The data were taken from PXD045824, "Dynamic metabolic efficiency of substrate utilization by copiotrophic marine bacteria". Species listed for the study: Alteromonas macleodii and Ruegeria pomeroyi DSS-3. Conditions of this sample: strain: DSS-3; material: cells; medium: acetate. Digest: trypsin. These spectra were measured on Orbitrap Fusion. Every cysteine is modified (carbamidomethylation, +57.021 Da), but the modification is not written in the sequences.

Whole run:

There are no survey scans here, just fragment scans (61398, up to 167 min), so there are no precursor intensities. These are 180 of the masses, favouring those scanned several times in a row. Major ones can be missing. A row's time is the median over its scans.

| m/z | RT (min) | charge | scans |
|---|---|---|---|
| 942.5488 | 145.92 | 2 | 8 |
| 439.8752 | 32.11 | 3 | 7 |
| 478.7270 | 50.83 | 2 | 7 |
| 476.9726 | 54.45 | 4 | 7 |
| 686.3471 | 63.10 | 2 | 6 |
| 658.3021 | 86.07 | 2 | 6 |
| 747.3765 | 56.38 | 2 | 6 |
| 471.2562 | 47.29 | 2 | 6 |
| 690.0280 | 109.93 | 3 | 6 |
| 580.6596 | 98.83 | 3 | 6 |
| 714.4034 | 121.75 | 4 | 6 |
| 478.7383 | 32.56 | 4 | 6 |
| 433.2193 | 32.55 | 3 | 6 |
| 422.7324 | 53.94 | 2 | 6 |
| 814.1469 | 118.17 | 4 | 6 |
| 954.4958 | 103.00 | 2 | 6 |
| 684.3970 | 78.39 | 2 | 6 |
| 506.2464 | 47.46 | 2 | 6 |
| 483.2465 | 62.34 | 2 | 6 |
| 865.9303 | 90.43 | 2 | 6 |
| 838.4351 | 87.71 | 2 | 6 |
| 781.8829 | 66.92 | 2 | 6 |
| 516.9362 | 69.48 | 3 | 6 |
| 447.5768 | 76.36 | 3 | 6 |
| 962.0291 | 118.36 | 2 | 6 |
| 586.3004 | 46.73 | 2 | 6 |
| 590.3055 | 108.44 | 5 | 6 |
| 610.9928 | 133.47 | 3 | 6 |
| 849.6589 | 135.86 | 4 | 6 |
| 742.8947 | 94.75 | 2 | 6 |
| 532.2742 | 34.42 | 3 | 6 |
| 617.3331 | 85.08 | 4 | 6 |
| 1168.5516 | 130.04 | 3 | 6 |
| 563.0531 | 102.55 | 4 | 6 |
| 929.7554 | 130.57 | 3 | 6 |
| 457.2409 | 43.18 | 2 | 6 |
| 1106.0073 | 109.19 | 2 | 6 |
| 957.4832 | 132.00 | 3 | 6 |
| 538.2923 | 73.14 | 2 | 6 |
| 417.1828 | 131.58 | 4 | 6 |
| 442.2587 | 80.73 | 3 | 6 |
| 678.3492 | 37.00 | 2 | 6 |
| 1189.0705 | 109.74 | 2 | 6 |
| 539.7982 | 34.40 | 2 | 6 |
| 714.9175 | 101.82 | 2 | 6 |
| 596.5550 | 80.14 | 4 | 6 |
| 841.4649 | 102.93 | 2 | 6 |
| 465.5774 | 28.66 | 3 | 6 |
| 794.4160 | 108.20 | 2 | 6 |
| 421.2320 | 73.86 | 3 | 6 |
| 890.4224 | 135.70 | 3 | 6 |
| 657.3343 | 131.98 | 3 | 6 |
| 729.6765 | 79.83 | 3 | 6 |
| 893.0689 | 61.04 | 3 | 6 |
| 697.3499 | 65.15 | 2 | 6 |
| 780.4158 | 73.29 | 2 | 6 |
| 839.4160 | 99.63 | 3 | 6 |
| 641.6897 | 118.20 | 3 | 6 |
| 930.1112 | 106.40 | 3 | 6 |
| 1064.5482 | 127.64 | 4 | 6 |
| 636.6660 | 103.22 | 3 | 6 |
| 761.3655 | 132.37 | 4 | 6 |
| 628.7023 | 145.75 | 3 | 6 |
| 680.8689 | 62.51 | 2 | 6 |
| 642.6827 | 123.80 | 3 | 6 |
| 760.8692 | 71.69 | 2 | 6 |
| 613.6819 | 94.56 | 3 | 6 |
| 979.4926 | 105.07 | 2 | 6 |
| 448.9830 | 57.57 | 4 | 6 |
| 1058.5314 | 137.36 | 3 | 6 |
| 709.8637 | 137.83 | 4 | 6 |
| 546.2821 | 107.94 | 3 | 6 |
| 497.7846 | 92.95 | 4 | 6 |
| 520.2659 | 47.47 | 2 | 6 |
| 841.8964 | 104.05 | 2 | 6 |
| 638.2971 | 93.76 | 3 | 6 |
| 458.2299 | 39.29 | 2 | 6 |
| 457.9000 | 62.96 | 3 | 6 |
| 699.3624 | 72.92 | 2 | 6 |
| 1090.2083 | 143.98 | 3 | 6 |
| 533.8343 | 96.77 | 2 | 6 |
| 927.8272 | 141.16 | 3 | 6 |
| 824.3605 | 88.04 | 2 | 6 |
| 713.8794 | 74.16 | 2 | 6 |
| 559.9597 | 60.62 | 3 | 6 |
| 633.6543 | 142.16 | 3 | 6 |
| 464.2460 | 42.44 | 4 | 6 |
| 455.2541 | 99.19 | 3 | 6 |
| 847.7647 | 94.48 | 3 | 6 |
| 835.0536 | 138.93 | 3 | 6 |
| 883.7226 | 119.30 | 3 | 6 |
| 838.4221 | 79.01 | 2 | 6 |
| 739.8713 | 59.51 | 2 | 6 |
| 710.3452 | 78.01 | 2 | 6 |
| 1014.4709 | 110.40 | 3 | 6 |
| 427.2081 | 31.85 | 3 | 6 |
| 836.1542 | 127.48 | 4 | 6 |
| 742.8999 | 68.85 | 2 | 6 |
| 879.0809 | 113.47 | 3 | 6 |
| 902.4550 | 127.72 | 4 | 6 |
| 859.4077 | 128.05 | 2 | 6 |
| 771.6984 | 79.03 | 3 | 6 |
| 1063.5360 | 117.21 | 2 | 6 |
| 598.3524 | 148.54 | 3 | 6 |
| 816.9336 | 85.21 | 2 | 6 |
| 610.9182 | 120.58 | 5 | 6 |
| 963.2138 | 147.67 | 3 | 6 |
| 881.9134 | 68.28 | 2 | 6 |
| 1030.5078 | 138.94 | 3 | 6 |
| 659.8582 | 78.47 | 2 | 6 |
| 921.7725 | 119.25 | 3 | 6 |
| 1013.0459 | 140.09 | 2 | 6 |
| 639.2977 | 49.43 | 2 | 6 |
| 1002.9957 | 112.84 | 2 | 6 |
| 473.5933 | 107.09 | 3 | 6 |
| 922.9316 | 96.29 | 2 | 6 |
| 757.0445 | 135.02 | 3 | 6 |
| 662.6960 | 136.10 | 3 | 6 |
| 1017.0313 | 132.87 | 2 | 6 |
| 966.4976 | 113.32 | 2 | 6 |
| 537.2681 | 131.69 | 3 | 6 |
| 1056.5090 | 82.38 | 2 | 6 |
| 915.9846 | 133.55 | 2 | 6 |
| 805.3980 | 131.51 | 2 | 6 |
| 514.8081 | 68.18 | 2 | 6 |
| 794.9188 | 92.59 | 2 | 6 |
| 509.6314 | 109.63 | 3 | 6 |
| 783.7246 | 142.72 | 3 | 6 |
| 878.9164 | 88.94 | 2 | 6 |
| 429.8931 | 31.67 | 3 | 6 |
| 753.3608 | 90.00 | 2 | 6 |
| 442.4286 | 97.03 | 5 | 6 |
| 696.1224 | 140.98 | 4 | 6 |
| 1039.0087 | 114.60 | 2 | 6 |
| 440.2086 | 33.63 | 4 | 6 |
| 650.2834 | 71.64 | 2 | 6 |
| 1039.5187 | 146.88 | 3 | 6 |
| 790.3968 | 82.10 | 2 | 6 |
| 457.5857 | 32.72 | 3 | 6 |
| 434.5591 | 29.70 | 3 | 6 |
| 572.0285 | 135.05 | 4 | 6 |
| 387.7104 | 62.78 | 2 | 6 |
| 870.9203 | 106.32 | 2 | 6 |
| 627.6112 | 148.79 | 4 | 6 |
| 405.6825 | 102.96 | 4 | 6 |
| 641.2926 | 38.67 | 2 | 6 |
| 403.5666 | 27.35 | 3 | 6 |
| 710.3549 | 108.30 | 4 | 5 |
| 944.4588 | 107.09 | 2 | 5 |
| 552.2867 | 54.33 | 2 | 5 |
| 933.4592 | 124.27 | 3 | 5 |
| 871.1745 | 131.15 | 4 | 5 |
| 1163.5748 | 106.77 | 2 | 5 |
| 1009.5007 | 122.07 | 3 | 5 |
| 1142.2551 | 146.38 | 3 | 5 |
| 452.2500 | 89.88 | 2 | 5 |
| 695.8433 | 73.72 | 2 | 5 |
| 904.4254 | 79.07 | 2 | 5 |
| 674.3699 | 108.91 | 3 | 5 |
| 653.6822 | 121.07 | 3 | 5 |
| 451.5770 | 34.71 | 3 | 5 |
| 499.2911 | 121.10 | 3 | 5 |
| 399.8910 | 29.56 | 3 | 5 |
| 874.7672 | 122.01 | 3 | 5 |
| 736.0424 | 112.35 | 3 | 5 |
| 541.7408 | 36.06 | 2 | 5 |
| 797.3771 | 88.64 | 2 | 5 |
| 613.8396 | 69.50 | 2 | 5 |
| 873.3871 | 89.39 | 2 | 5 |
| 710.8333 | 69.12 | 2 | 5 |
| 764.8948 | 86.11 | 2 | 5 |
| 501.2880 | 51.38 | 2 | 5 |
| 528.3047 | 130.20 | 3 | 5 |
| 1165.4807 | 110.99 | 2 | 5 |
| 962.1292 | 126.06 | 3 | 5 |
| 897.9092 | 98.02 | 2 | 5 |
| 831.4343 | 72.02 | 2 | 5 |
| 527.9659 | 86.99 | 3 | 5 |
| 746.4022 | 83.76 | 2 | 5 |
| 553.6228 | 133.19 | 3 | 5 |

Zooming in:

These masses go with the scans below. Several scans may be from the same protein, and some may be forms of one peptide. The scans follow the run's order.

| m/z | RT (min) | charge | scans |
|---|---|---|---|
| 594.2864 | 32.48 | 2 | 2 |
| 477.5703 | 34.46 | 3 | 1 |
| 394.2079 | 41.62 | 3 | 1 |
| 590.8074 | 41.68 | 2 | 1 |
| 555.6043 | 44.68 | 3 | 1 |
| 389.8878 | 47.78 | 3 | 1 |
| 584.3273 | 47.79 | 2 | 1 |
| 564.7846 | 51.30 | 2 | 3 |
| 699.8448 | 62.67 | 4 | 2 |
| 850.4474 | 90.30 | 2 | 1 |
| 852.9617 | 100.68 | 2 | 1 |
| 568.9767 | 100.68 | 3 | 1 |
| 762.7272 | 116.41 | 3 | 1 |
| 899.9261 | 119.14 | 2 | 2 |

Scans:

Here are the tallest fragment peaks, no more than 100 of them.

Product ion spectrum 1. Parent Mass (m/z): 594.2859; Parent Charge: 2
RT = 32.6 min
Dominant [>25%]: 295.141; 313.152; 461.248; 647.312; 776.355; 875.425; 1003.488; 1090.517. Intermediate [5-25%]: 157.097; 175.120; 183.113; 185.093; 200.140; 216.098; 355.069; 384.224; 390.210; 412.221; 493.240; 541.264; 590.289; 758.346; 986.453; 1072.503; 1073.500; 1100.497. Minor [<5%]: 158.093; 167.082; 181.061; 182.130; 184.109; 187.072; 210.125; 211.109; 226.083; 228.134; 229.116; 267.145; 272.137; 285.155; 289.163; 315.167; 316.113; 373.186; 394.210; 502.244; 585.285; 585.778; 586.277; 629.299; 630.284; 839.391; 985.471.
Peptide call: PSQVEGEATNR
Match probability: 99%
Peak annotations: 157.097 a2 | 158.093 y1-NH3 | 167.082 b2-H2O | 175.120 y1 | 185.093 b2 | 187.072 internal EG | 200.140 internal QV-CO | 216.098 internal SQ | 228.134 internal QV | 272.137 y2-NH3 | 285.155 a3 | 289.163 y2 | 295.141 b3-H2O | 313.152 b3 | 315.167 internal SQV | 316.113 internal EGE | 373.186 y3-NH3 | 384.224 a4 | 390.210 y3 | 394.210 b4-H2O | 412.221 b4 | 461.248 y4 | 493.240 y9-H2O 2+ | 502.244 y9 2+ | 541.264 b5 | 585.285 precursor-H2O 2+ | 585.778 precursor-NH3 2+ | 586.277 precursor-NH3 2+ 13C | 590.289 y5 | 629.299 y6-H2O | 630.284 y6-NH3 | 647.312 y6 | 758.346 y7-H2O | 776.355 y7 | 875.425 y8 | 985.471 y9-H2O | 986.453 y9-NH3 | 1003.488 y9 | 1072.503 y10-H2O | 1073.500 y10-H2O 13C | 1090.517 y10

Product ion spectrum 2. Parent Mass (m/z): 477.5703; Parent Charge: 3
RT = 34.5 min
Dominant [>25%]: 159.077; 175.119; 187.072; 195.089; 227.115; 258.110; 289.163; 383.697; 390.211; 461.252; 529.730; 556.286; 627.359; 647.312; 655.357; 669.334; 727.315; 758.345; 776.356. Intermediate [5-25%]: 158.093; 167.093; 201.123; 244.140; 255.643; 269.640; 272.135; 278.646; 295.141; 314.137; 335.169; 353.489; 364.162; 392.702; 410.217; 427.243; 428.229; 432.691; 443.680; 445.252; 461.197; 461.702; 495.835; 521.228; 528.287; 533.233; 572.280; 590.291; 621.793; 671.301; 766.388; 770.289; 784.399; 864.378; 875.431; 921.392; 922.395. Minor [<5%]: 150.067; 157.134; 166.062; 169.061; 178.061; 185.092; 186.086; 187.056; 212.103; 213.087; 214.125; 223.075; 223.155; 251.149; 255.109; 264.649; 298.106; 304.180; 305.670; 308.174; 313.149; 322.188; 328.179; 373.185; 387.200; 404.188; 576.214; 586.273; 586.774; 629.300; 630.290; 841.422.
Against scan 1, this peptide measures about 243.13 Da heavier. Shared peaks include scan 1's y1, y2, y3, y4, y5, y6, y7 and y8. Shifted by that mass: scan 1's b2 to 428.229 (b4 here), b3 to 556.286 (b5 here), b4 to 655.357 (b6 here), b5 to 784.399 (b7 here).
Peptide call: SRPSQVEGEATNR
Match probability: 99%
Peak annotations: 158.093 y1-NH3 | 159.077 internal EG-CO | 169.061 internal EG-H2O | 175.119 y1 | 185.092 internal PS | 187.072 internal EG | 227.115 b2-NH3 | 244.140 b2 | 258.110 internal GEA | 269.640 b5-H2O 2+ | 272.135 y2-NH3 | 278.646 b5 2+ | 289.163 y2 | 295.141 internal PSQ-H2O | 313.149 internal PSQ | 328.179 b6 2+ | 373.185 y3-NH3 | 383.697 b7-H2O 2+ | 390.211 y3 | 392.702 b7 2+ | 410.217 b4-H2O | 428.229 b4 | 461.252 y4 | 528.287 a5 | 556.286 b5 | 572.280 y5-H2O | 590.291 y5 | 627.359 a6 | 629.300 y6-H2O | 630.290 y6-NH3 | 647.312 y6 | 655.357 b6 | 758.345 y7-H2O | 766.388 b7-H2O | 776.356 y7 | 784.399 b7 | 841.422 b8 | 875.431 y8

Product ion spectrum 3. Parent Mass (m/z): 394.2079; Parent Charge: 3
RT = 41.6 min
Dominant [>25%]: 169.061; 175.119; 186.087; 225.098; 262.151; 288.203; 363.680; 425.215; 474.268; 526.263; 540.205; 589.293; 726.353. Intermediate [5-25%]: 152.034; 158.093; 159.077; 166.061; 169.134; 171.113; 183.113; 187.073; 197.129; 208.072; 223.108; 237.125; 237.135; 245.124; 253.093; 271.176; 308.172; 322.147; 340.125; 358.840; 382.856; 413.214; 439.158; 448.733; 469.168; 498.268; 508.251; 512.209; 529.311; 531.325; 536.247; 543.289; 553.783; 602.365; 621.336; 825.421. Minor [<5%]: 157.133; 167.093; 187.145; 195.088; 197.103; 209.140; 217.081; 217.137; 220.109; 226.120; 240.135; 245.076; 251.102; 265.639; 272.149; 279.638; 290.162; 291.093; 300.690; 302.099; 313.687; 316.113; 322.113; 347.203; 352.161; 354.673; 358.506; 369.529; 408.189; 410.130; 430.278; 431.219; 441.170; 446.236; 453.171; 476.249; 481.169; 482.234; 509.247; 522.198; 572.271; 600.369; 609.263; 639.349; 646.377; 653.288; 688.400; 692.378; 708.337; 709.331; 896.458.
Peptide call: GQVAVHDGEIR
Match probability: 99%
Peak annotations: 158.093 a2 | 159.077 internal GE-CO | 169.061 b2-NH3 | 171.113 internal VA | 175.119 y1 | 186.087 b2 | 187.073 internal GE | 209.140 internal VH-CO | 237.135 internal VH | 253.093 internal HD | 271.176 y2-NH3 | 288.203 y2 | 302.099 internal DGE | 308.172 internal AVH | 352.161 internal VHD | 354.673 y6-H2O 2+ | 363.680 y6 2+ | 413.214 y7 2+ | 439.158 internal HDGE | 448.733 y8 2+ | 474.268 y4 | 498.268 y9 2+ | 553.783 y10-NH3 2+ | 572.271 y5-NH3 | 589.293 y5 | 708.337 y6-H2O | 709.331 y6-NH3 | 726.353 y6 | 825.421 y7 | 896.458 y8
Probable co-eluting peptide: SHDEALTYSR (3+, m/z 393.52): 225.098 b2 | 262.151 y2 | 340.125 b3 | 425.215 y3 | 469.168 b4 | 526.263 y4 | 540.205 b5 | 639.349 y5 | 653.288 b6

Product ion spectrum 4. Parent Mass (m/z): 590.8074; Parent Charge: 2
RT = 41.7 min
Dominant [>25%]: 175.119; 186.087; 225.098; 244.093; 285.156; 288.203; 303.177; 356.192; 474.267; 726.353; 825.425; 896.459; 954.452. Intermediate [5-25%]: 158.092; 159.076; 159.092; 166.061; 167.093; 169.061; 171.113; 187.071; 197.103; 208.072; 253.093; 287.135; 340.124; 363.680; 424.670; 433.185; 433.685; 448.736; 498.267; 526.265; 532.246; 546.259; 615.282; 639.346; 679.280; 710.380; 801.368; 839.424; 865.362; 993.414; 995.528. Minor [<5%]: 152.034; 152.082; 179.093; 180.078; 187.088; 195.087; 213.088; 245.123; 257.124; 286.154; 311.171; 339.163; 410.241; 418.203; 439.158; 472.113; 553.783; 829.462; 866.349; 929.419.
Same neutral mass as scan 3, in a different charge state and at about the same time. Recurring here: scan 3's y2, y4, y6, y6 2+, y7, y8, y8 2+ and y9 2+.
Peptide call: GQVAVHDGEIR
Match probability: 99%
Peak annotations: 158.092 a2 | 159.076 internal GE-CO | 169.061 b2-NH3 | 171.113 internal VA | 175.119 y1 | 186.087 b2 | 187.071 internal GE | 253.093 internal HD | 285.156 b3 | 288.203 y2 | 339.163 b4-NH3 | 356.192 b4 | 363.680 y6 2+ | 439.158 internal HDGE | 448.736 y8 2+ | 474.267 y4 | 498.267 y9 2+ | 553.783 y10-NH3 2+ | 726.353 y6 | 825.425 y7 | 896.459 y8 | 995.528 y9
Probable co-eluting peptide: SHDEALTYSR (2+, m/z 589.78): 225.098 b2 | 340.124 b3 | 526.265 y4 | 639.346 y5 | 710.380 y6 | 839.424 y7 | 954.452 y8

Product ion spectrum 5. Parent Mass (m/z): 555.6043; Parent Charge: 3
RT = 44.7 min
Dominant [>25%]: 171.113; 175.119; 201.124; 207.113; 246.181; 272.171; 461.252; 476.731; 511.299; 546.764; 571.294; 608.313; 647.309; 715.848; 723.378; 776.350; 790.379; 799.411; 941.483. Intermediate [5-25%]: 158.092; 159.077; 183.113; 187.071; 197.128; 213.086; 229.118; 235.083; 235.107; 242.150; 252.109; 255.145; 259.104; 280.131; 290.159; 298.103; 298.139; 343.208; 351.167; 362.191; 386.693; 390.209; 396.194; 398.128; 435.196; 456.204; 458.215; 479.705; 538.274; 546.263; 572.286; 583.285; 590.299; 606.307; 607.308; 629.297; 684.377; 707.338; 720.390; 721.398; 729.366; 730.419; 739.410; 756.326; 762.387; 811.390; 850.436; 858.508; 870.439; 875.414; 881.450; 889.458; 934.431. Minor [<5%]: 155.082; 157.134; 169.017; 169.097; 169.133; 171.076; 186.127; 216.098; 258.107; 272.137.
Against scan 2, this peptide measures about 234.10 Da heavier. Shared peaks include scan 2's y1, y3, y4, y5, y6, y7 and y8. Moved by the same mass: that scan's b5 to 790.379 (b7 here), b6 to 889.458 (b8 here).
Peptide call: AYSRPSQVEGEATNR
Match probability: 99%
Peak annotations: 158.092 y1-NH3 | 175.119 y1 | 207.113 a2 | 235.107 b2 | 258.107 internal GEA | 272.137 y2-NH3 | 386.693 b7-H2O 2+ | 390.209 y3 | 461.252 y4 | 572.286 y5-H2O | 590.299 y5 | 629.297 y6-H2O | 647.309 y6 | 707.338 y13-NH3 2+ | 715.848 y13 2+ | 762.387 a7 | 776.350 y7 | 790.379 b7 | 875.414 y8 | 889.458 b8

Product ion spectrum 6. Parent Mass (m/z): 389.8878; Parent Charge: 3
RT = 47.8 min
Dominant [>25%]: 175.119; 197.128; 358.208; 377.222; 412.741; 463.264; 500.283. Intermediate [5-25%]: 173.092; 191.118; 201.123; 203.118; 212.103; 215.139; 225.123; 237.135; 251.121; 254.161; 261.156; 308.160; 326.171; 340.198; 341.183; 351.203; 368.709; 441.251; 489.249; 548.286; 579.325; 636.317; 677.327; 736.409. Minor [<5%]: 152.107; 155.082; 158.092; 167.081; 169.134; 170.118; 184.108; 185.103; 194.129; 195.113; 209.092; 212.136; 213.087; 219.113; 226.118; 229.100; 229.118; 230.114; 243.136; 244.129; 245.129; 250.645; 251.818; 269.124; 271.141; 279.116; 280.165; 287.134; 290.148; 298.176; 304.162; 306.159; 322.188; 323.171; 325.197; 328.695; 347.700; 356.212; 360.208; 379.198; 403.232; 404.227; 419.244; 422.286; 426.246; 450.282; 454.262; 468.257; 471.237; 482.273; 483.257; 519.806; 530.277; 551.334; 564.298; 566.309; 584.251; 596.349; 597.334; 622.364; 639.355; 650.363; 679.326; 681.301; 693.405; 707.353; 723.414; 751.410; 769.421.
Peptide call: ELTAPRPVER
Match probability: 99%
Peak annotations: 155.082 internal TA-H2O | 158.092 y1-NH3 | 169.134 internal PV-CO | 173.092 internal TA | 175.119 y1 | 197.128 internal PV | 201.123 internal VE-CO | 215.139 a2 | 225.123 b2-H2O | 229.118 internal VE | 243.136 b2 | 250.645 y4 2+ | 254.161 internal PR | 287.134 y2-NH3 | 304.162 y2 | 325.197 internal APR | 326.171 b3-H2O | 328.695 y5 2+ | 368.709 y6-NH3 2+ | 377.222 y6 2+ | 403.232 y3 | 404.227 y7-NH3 2+ | 412.741 y7 2+ | 426.246 internal TAPR | 450.282 internal PRPV | 454.262 y8-H2O 2+ | 463.264 y8 2+ | 482.273 y4-H2O | 483.257 y4-NH3 | 500.283 y4 | 519.806 y9 2+ | 579.325 internal PRPVE | 639.355 y5-NH3 | 650.363 b6-H2O | 736.409 y6-NH3

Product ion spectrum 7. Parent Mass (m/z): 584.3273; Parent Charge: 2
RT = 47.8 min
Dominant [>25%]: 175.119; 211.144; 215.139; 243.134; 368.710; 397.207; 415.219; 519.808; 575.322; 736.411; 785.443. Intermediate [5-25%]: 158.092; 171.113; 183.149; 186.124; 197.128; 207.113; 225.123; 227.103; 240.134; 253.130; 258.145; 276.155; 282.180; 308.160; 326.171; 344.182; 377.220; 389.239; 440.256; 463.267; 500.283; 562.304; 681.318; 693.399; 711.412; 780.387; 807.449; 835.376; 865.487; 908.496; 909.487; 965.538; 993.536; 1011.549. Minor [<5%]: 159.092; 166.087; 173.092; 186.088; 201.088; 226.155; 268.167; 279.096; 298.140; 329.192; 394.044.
Same neutral mass as scan 6, in a different charge state and at about the same time. Shared peaks include that scan's b2, y1, y4, y6 2+, y8 2+ and y9 2+.
Peptide call: ELTAPRPVER
Match probability: 99%
Peak annotations: 158.092 y1-NH3 | 173.092 internal TA | 175.119 y1 | 197.128 internal PV | 215.139 a2 | 225.123 b2-H2O | 243.134 b2 | 326.171 b3-H2O | 344.182 b3 | 368.710 y6-NH3 2+ | 377.220 y6 2+ | 397.207 b4-H2O | 415.219 b4 | 463.267 y8 2+ | 500.283 y4 | 519.808 y9 2+ | 575.322 precursor-H2O 2+ | 736.411 y6-NH3 | 807.449 y7-NH3 | 908.496 y8-NH3 | 965.538 a9 | 993.536 b9

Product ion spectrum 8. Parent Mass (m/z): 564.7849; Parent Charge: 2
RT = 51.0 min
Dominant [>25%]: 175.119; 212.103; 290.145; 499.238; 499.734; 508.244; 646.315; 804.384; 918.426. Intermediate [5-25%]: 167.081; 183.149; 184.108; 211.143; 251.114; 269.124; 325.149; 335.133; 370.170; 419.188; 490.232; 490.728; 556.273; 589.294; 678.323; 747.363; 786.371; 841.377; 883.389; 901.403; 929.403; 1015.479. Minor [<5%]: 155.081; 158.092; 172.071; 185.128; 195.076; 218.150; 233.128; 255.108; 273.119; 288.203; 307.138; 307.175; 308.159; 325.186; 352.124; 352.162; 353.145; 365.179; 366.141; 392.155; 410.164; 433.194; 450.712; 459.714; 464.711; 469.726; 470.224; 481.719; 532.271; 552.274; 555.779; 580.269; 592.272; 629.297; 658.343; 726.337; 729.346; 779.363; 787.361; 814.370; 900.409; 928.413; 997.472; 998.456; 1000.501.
Peptide call: IPNGTGGLEDR
Match probability: 99%
Peak annotations: 158.092 y1-NH3 | 172.071 internal NG | 175.119 y1 | 183.149 a2 | 184.108 internal PN-CO | 211.143 b2 | 212.103 internal PN | 269.124 internal PNG | 273.119 y2-NH3 | 290.145 y2 | 307.175 b3-H2O | 308.159 b3-NH3 | 325.186 b3 | 365.179 b4-NH3 | 370.170 internal PNGT | 419.188 y3 | 450.712 y9-H2O 2+ | 459.714 y9 2+ | 499.238 y10-H2O 2+ | 499.734 y10-NH3 2+ | 508.244 y10 2+ | 532.271 y4 | 555.779 precursor-H2O 2+ | 556.273 precursor-NH3 2+ | 580.269 b7-NH3 | 589.294 y5 | 646.315 y6 | 729.346 y7-H2O | 747.363 y7 | 786.371 y8-H2O | 787.361 y8-NH3 | 804.384 y8 | 900.409 y9-H2O | 901.403 y9-NH3 | 918.426 y9 | 997.472 y10-H2O | 998.456 y10-NH3 | 1015.479 y10

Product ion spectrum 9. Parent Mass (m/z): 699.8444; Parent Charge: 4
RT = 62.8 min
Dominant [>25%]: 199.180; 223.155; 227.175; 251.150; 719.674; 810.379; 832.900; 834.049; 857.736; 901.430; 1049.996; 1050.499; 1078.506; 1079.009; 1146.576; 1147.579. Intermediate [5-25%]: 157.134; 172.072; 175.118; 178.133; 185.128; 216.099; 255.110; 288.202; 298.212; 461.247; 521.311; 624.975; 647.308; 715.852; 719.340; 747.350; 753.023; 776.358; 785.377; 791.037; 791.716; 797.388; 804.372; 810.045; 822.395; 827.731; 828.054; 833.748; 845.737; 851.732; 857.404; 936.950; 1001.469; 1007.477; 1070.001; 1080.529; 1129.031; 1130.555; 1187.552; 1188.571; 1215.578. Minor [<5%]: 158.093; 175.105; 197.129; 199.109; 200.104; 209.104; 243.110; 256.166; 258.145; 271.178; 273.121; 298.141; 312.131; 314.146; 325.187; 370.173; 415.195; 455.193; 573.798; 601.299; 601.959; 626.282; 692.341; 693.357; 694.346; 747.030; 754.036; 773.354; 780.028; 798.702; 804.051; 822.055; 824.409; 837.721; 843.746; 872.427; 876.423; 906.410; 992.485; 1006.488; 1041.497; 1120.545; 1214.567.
Relative to scan 5, this peptide measures about 1131.56 Da heavier. The peaks in common include scan 5's y1, y4, y6, y7 and y13 2+.
Peptide call: LLAAGNTGPEAHAYSRPSQVEGEATNR
Match probability: 99%
Peak annotations: 157.134 internal LA-CO | 158.093 y1-NH3 | 172.072 internal GN | 175.118 y1 | 185.128 internal LA | 199.180 a2 | 200.104 internal AAG | 209.104 internal AH | 216.099 internal NT | 227.175 b2 | 243.110 internal AGN | 255.110 internal GNT-H2O | 256.166 internal LAA | 273.121 internal GNT | 298.141 internal PEA | 298.212 b3 | 314.146 internal AAGN | 370.173 internal NTGP | 461.247 y4 | 624.975 y17 3+ | 647.308 y6 | 715.852 y13 2+ | 719.340 y20 3+ | 719.674 y20 3+ 13C | 753.023 y21 3+ | 776.358 y7 | 791.037 y22 3+ | 797.388 y14 2+ | 810.045 y23 3+ | 810.379 y23 3+ 13C | 832.900 y15 2+ | 857.404 y25 3+ | 857.736 y25 3+ 13C | 901.430 y16 2+ | 936.950 y17 2+ | 1001.469 y18 2+ | 1049.996 y19 2+ | 1050.499 y19 2+ 13C | 1070.001 y20-NH3 2+ | 1078.506 y20 2+ | 1079.009 y20 2+ 13C | 1129.031 y21 2+ | 1214.567 y23 2+
Probable co-eluting peptide: HIPVQEGDFVQK (2+, m/z 698.86): 251.150 b2 | 521.311 y4 | 693.357 y6 | 822.395 y7 | 876.423 b8 | 1146.576 y10

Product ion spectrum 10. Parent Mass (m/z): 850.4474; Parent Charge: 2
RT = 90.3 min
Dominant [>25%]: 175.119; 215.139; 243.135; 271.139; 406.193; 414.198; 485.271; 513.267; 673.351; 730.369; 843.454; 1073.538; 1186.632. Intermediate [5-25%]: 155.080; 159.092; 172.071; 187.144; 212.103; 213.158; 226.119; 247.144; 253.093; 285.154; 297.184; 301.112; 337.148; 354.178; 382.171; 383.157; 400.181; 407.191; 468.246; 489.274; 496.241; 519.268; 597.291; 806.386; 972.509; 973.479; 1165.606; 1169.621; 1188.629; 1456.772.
Peptide call: IENGVITEIGPGLSGDK picked at isotope +1
Match probability: 99%
Peak annotations: 155.080 internal GP | 172.071 internal NG | 212.103 internal GPG | 213.158 internal VI | 215.139 a2 | 243.135 b2 | 271.139 internal NGV | 301.112 internal ENG | 400.181 internal ENGV | 406.193 y4 | 414.198 b4 | 485.271 a5 | 496.241 b5-NH3 | 513.267 b5 | 519.268 y5 | 673.351 y7 | 730.369 y8 | 843.454 y9 | 972.509 y10 | 1073.538 y11 | 1169.621 y12-NH3 | 1186.632 y12 | 1456.772 y15

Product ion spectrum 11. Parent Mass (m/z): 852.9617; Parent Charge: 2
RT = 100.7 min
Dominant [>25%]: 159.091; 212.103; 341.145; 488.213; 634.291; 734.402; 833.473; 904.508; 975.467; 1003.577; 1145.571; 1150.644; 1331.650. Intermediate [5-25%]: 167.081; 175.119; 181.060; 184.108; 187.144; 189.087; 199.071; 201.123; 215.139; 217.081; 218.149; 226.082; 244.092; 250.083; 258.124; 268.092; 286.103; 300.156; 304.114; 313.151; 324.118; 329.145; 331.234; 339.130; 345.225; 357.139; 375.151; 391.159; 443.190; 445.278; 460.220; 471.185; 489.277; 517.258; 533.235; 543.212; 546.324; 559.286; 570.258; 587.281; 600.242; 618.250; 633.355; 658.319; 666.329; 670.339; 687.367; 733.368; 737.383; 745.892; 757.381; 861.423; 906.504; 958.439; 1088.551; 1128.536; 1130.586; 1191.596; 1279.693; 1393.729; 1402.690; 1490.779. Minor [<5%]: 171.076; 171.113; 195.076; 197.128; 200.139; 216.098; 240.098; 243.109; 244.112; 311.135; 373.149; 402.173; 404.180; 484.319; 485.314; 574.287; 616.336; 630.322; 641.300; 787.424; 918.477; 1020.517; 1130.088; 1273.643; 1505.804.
Peptide call: LTPNEFVAVTSTNIAK
Match probability: 99%
Peak annotations: 187.144 a2 | 197.128 b2-H2O | 200.139 y2-H2O | 201.123 y2-NH3 | 215.139 b2 | 218.149 y2 | 313.151 internal TPN | 331.234 y3 | 341.145 internal PNE | 373.149 internal NEF-H2O | 391.159 internal NEF | 404.180 internal TSTN | 445.278 y4 | 488.213 internal PNEF | 546.324 y5 | 587.281 internal PNEFV | 633.355 y6 | 658.319 internal PNEFVA | 734.402 y7 | 737.383 y14-NH3 2+ | 745.892 y14 2+ | 833.473 y8 | 904.508 y9 | 1003.577 y10 | 1150.644 y11 | 1279.693 y12 | 1393.729 y13 | 1490.779 y14

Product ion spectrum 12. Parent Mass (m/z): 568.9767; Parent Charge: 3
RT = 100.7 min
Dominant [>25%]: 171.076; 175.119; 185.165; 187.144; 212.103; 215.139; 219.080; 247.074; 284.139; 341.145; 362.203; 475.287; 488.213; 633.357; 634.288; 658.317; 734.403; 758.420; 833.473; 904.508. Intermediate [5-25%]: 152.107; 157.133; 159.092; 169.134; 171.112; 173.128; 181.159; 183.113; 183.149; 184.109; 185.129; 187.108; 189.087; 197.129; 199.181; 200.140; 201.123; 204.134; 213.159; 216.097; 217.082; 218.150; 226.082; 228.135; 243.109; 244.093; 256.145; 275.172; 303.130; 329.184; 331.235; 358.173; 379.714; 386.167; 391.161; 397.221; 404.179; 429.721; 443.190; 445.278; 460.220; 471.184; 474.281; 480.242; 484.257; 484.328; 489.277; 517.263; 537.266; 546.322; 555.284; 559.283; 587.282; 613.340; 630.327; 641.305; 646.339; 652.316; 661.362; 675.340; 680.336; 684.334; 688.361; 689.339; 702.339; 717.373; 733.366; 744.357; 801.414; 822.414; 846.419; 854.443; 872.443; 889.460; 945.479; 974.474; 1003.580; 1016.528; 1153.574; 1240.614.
Same neutral mass as scan 11, at another charge and at about the same time. Shared peaks include scan 11's y3, y4, y5, y6, y7, y8, y9 and y10.
Peptide call: LTPNEFVAVTSTNIAK
Match probability: 99%
Peak annotations: 187.144 a2 | 197.129 b2-H2O | 200.140 y2-H2O | 201.123 y2-NH3 | 215.139 b2 | 218.150 y2 | 303.130 internal STN | 329.184 internal TNI | 331.235 y3 | 341.145 internal PNE | 391.161 internal NEF | 404.179 internal TSTN | 445.278 y4 | 488.213 internal PNEF | 537.266 b5-H2O | 546.322 y5 | 555.284 b5 | 587.282 internal PNEFV | 633.357 y6 | 658.317 internal PNEFVA | 684.334 b6-H2O | 688.361 y13-H2O 2+ | 702.339 b6 | 717.373 y7-NH3 | 734.403 y7 | 801.414 b7 | 833.473 y8 | 854.443 b8-H2O | 872.443 b8 | 904.508 y9 | 1003.580 y10
Probable co-eluting peptide: DMMPWISAGK (2+, m/z 568.27): 204.134 y2 | 247.074 b2 | 275.172 y3 | 362.203 y4 | 475.287 y5 | 661.362 y6 | 758.420 y7 | 889.460 y8

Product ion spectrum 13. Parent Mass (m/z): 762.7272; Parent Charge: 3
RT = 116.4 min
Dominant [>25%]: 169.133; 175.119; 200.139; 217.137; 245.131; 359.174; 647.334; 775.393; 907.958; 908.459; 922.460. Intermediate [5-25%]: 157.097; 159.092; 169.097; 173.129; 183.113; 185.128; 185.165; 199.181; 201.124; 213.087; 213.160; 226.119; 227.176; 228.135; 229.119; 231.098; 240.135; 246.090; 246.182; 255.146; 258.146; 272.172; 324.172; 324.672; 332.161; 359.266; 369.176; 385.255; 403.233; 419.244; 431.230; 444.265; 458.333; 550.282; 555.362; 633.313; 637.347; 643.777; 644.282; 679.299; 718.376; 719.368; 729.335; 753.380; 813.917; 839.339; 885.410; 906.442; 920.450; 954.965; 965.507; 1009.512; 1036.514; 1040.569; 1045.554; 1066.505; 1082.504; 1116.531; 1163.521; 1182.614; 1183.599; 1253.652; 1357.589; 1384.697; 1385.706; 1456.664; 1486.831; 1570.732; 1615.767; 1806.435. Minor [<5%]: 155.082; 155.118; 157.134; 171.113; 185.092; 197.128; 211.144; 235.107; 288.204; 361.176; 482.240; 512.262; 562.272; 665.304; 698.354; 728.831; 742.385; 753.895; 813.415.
Peptide call: LMNIPAYVMAHGDDTAGAVLVK
Match probability: 99%
Peak annotations: 217.137 a2 | 228.135 internal GAV | 245.131 b2 | 246.182 y2 | 332.161 internal PAY | 359.174 b3 | 359.266 y3 | 431.230 internal PAYV | 458.333 y4 | 562.272 internal PAYVM | 742.385 y15 2+ | 907.958 y18 2+ | 908.459 y18 2+ 13C | 1045.554 y11 | 1182.614 y12 | 1253.652 y13 | 1384.697 y14 | 1385.706 y14 13C

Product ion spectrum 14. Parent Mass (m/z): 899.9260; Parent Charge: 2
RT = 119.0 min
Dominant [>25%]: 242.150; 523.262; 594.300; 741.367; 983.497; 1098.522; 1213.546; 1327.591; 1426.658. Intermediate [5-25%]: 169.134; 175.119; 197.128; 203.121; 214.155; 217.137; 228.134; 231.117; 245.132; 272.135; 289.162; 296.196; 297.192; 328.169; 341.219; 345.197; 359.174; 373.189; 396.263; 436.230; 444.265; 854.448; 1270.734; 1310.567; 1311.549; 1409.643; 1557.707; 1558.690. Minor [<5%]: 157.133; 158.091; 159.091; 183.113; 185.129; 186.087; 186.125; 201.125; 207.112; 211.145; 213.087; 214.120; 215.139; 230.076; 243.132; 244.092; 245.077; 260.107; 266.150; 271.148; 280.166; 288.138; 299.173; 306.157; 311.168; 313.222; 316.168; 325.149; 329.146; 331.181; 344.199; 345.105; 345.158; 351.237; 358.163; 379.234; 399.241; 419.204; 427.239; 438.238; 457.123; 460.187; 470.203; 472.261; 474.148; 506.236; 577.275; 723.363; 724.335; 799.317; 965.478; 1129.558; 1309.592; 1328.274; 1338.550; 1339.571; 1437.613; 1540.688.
Peptide call: GALMVNDDELFASFNR
Match probability: 99%
Peak annotations: 157.133 internal AL-CO | 158.091 y1-NH3 | 175.119 y1 | 185.129 internal AL | 186.125 internal VN-CO | 203.121 internal MV-CO | 214.120 internal VN | 214.155 a3 | 215.139 internal EL-CO | 217.137 internal LM-CO | 230.076 internal ND | 231.117 internal MV | 242.150 b3 | 243.132 internal EL | 245.077 internal DE | 245.132 internal LM | 272.135 y2-NH3 | 289.162 y2 | 316.168 internal ALM | 329.146 internal VND | 344.199 internal LMV | 345.105 internal NDD | 345.158 internal MVN | 345.197 a4 | 358.163 internal DEL | 373.189 b4 | 419.204 y3-NH3 | 436.230 y3 | 444.265 a5 | 460.187 internal MVND | 472.261 b5 | 474.148 internal NDDE | 506.236 y4-NH3 | 523.262 y4 | 577.275 y5-NH3 | 594.300 y5 | 723.363 y6-H2O | 724.335 y6-NH3 | 741.367 y6 | 854.448 y7 | 965.478 y8-H2O | 983.497 y8 | 1098.522 y9 | 1213.546 y10 | 1309.592 y11-H2O | 1310.567 y11-NH3 | 1327.591 y11 | 1409.643 y12-NH3 | 1426.658 y12 | 1557.707 y13

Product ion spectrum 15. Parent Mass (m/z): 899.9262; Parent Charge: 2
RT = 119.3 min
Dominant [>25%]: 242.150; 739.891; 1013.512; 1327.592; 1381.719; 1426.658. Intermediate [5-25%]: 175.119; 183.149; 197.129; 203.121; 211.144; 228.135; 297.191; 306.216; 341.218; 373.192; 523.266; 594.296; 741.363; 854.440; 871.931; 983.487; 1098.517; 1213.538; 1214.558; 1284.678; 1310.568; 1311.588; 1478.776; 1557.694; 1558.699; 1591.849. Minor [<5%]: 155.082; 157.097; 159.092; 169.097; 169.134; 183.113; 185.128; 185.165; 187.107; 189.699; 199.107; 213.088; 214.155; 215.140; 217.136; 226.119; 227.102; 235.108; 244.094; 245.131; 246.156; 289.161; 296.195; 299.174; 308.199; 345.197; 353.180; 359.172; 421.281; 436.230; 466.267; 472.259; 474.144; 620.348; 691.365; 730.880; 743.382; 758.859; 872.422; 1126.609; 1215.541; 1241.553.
The same precursor as scan 14 and at about the same time. Shared peaks include scan 14's y6, y7, y8, y9, y10, y11, y12 and y13.
Peptide call: GALMVNDDELFASFNR
Match probability: 99%
Peak annotations: 175.119 y1 | 185.128 internal AL | 214.155 a3 | 217.136 internal LM-CO | 235.108 internal SF | 242.150 b3 | 245.131 internal LM | 289.161 y2 | 345.197 a4 | 373.192 b4 | 436.230 y3 | 472.259 b5 | 474.144 internal NDDE | 523.266 y4 | 594.296 y5 | 741.363 y6 | 854.440 y7 | 983.487 y8 | 1098.517 y9 | 1213.538 y10 | 1310.568 y11-NH3 | 1327.592 y11 | 1426.658 y12 | 1557.694 y13 | 1558.699 y13 13C

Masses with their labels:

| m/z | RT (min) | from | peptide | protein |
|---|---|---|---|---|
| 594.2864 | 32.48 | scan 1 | PSQVEGEATNR | hydA |
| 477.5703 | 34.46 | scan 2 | SRPSQVEGEATNR | hydA |
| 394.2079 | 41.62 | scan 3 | GQVAVHDGEIR | hydA |
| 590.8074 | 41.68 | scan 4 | GQVAVHDGEIR | hydA |
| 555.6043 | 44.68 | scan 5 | AYSRPSQVEGEATNR | hydA |
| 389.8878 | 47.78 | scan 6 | ELTAPRPVER | hydA |
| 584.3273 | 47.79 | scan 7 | ELTAPRPVER | hydA |
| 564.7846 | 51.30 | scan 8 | IPNGTGGLEDR | hydA |
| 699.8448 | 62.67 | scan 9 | LLAAGNTGPEAHAYSRPSQVEGEATNR | hydA |
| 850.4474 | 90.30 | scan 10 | IENGVITEIGPGLSGDK picked at isotope +1 | hydA |
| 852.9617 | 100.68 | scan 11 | LTPNEFVAVTSTNIAK | hydA |
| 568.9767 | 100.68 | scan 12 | LTPNEFVAVTSTNIAK | hydA |
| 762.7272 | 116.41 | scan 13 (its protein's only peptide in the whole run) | LMNIPAYVMAHGDDTAGAVLVK | GTP-binding protein Era (Q5LVL0) (rests on one peptide) |
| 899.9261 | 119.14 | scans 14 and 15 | GALMVNDDELFASFNR | hydA |

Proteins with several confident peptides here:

- Scans 1, 2, 3, 4, 5, 6, 7, 8, 9, 10, 11, 12, 14 and 15: 10 peptides of D-hydantoinase/dihydropyrimidinase (hydA, Q5LSI5). These scans cover residues 23-39, 154-169, 194-220, 332-342, 356-371, 431-441 and 467-476 of its 484 residues.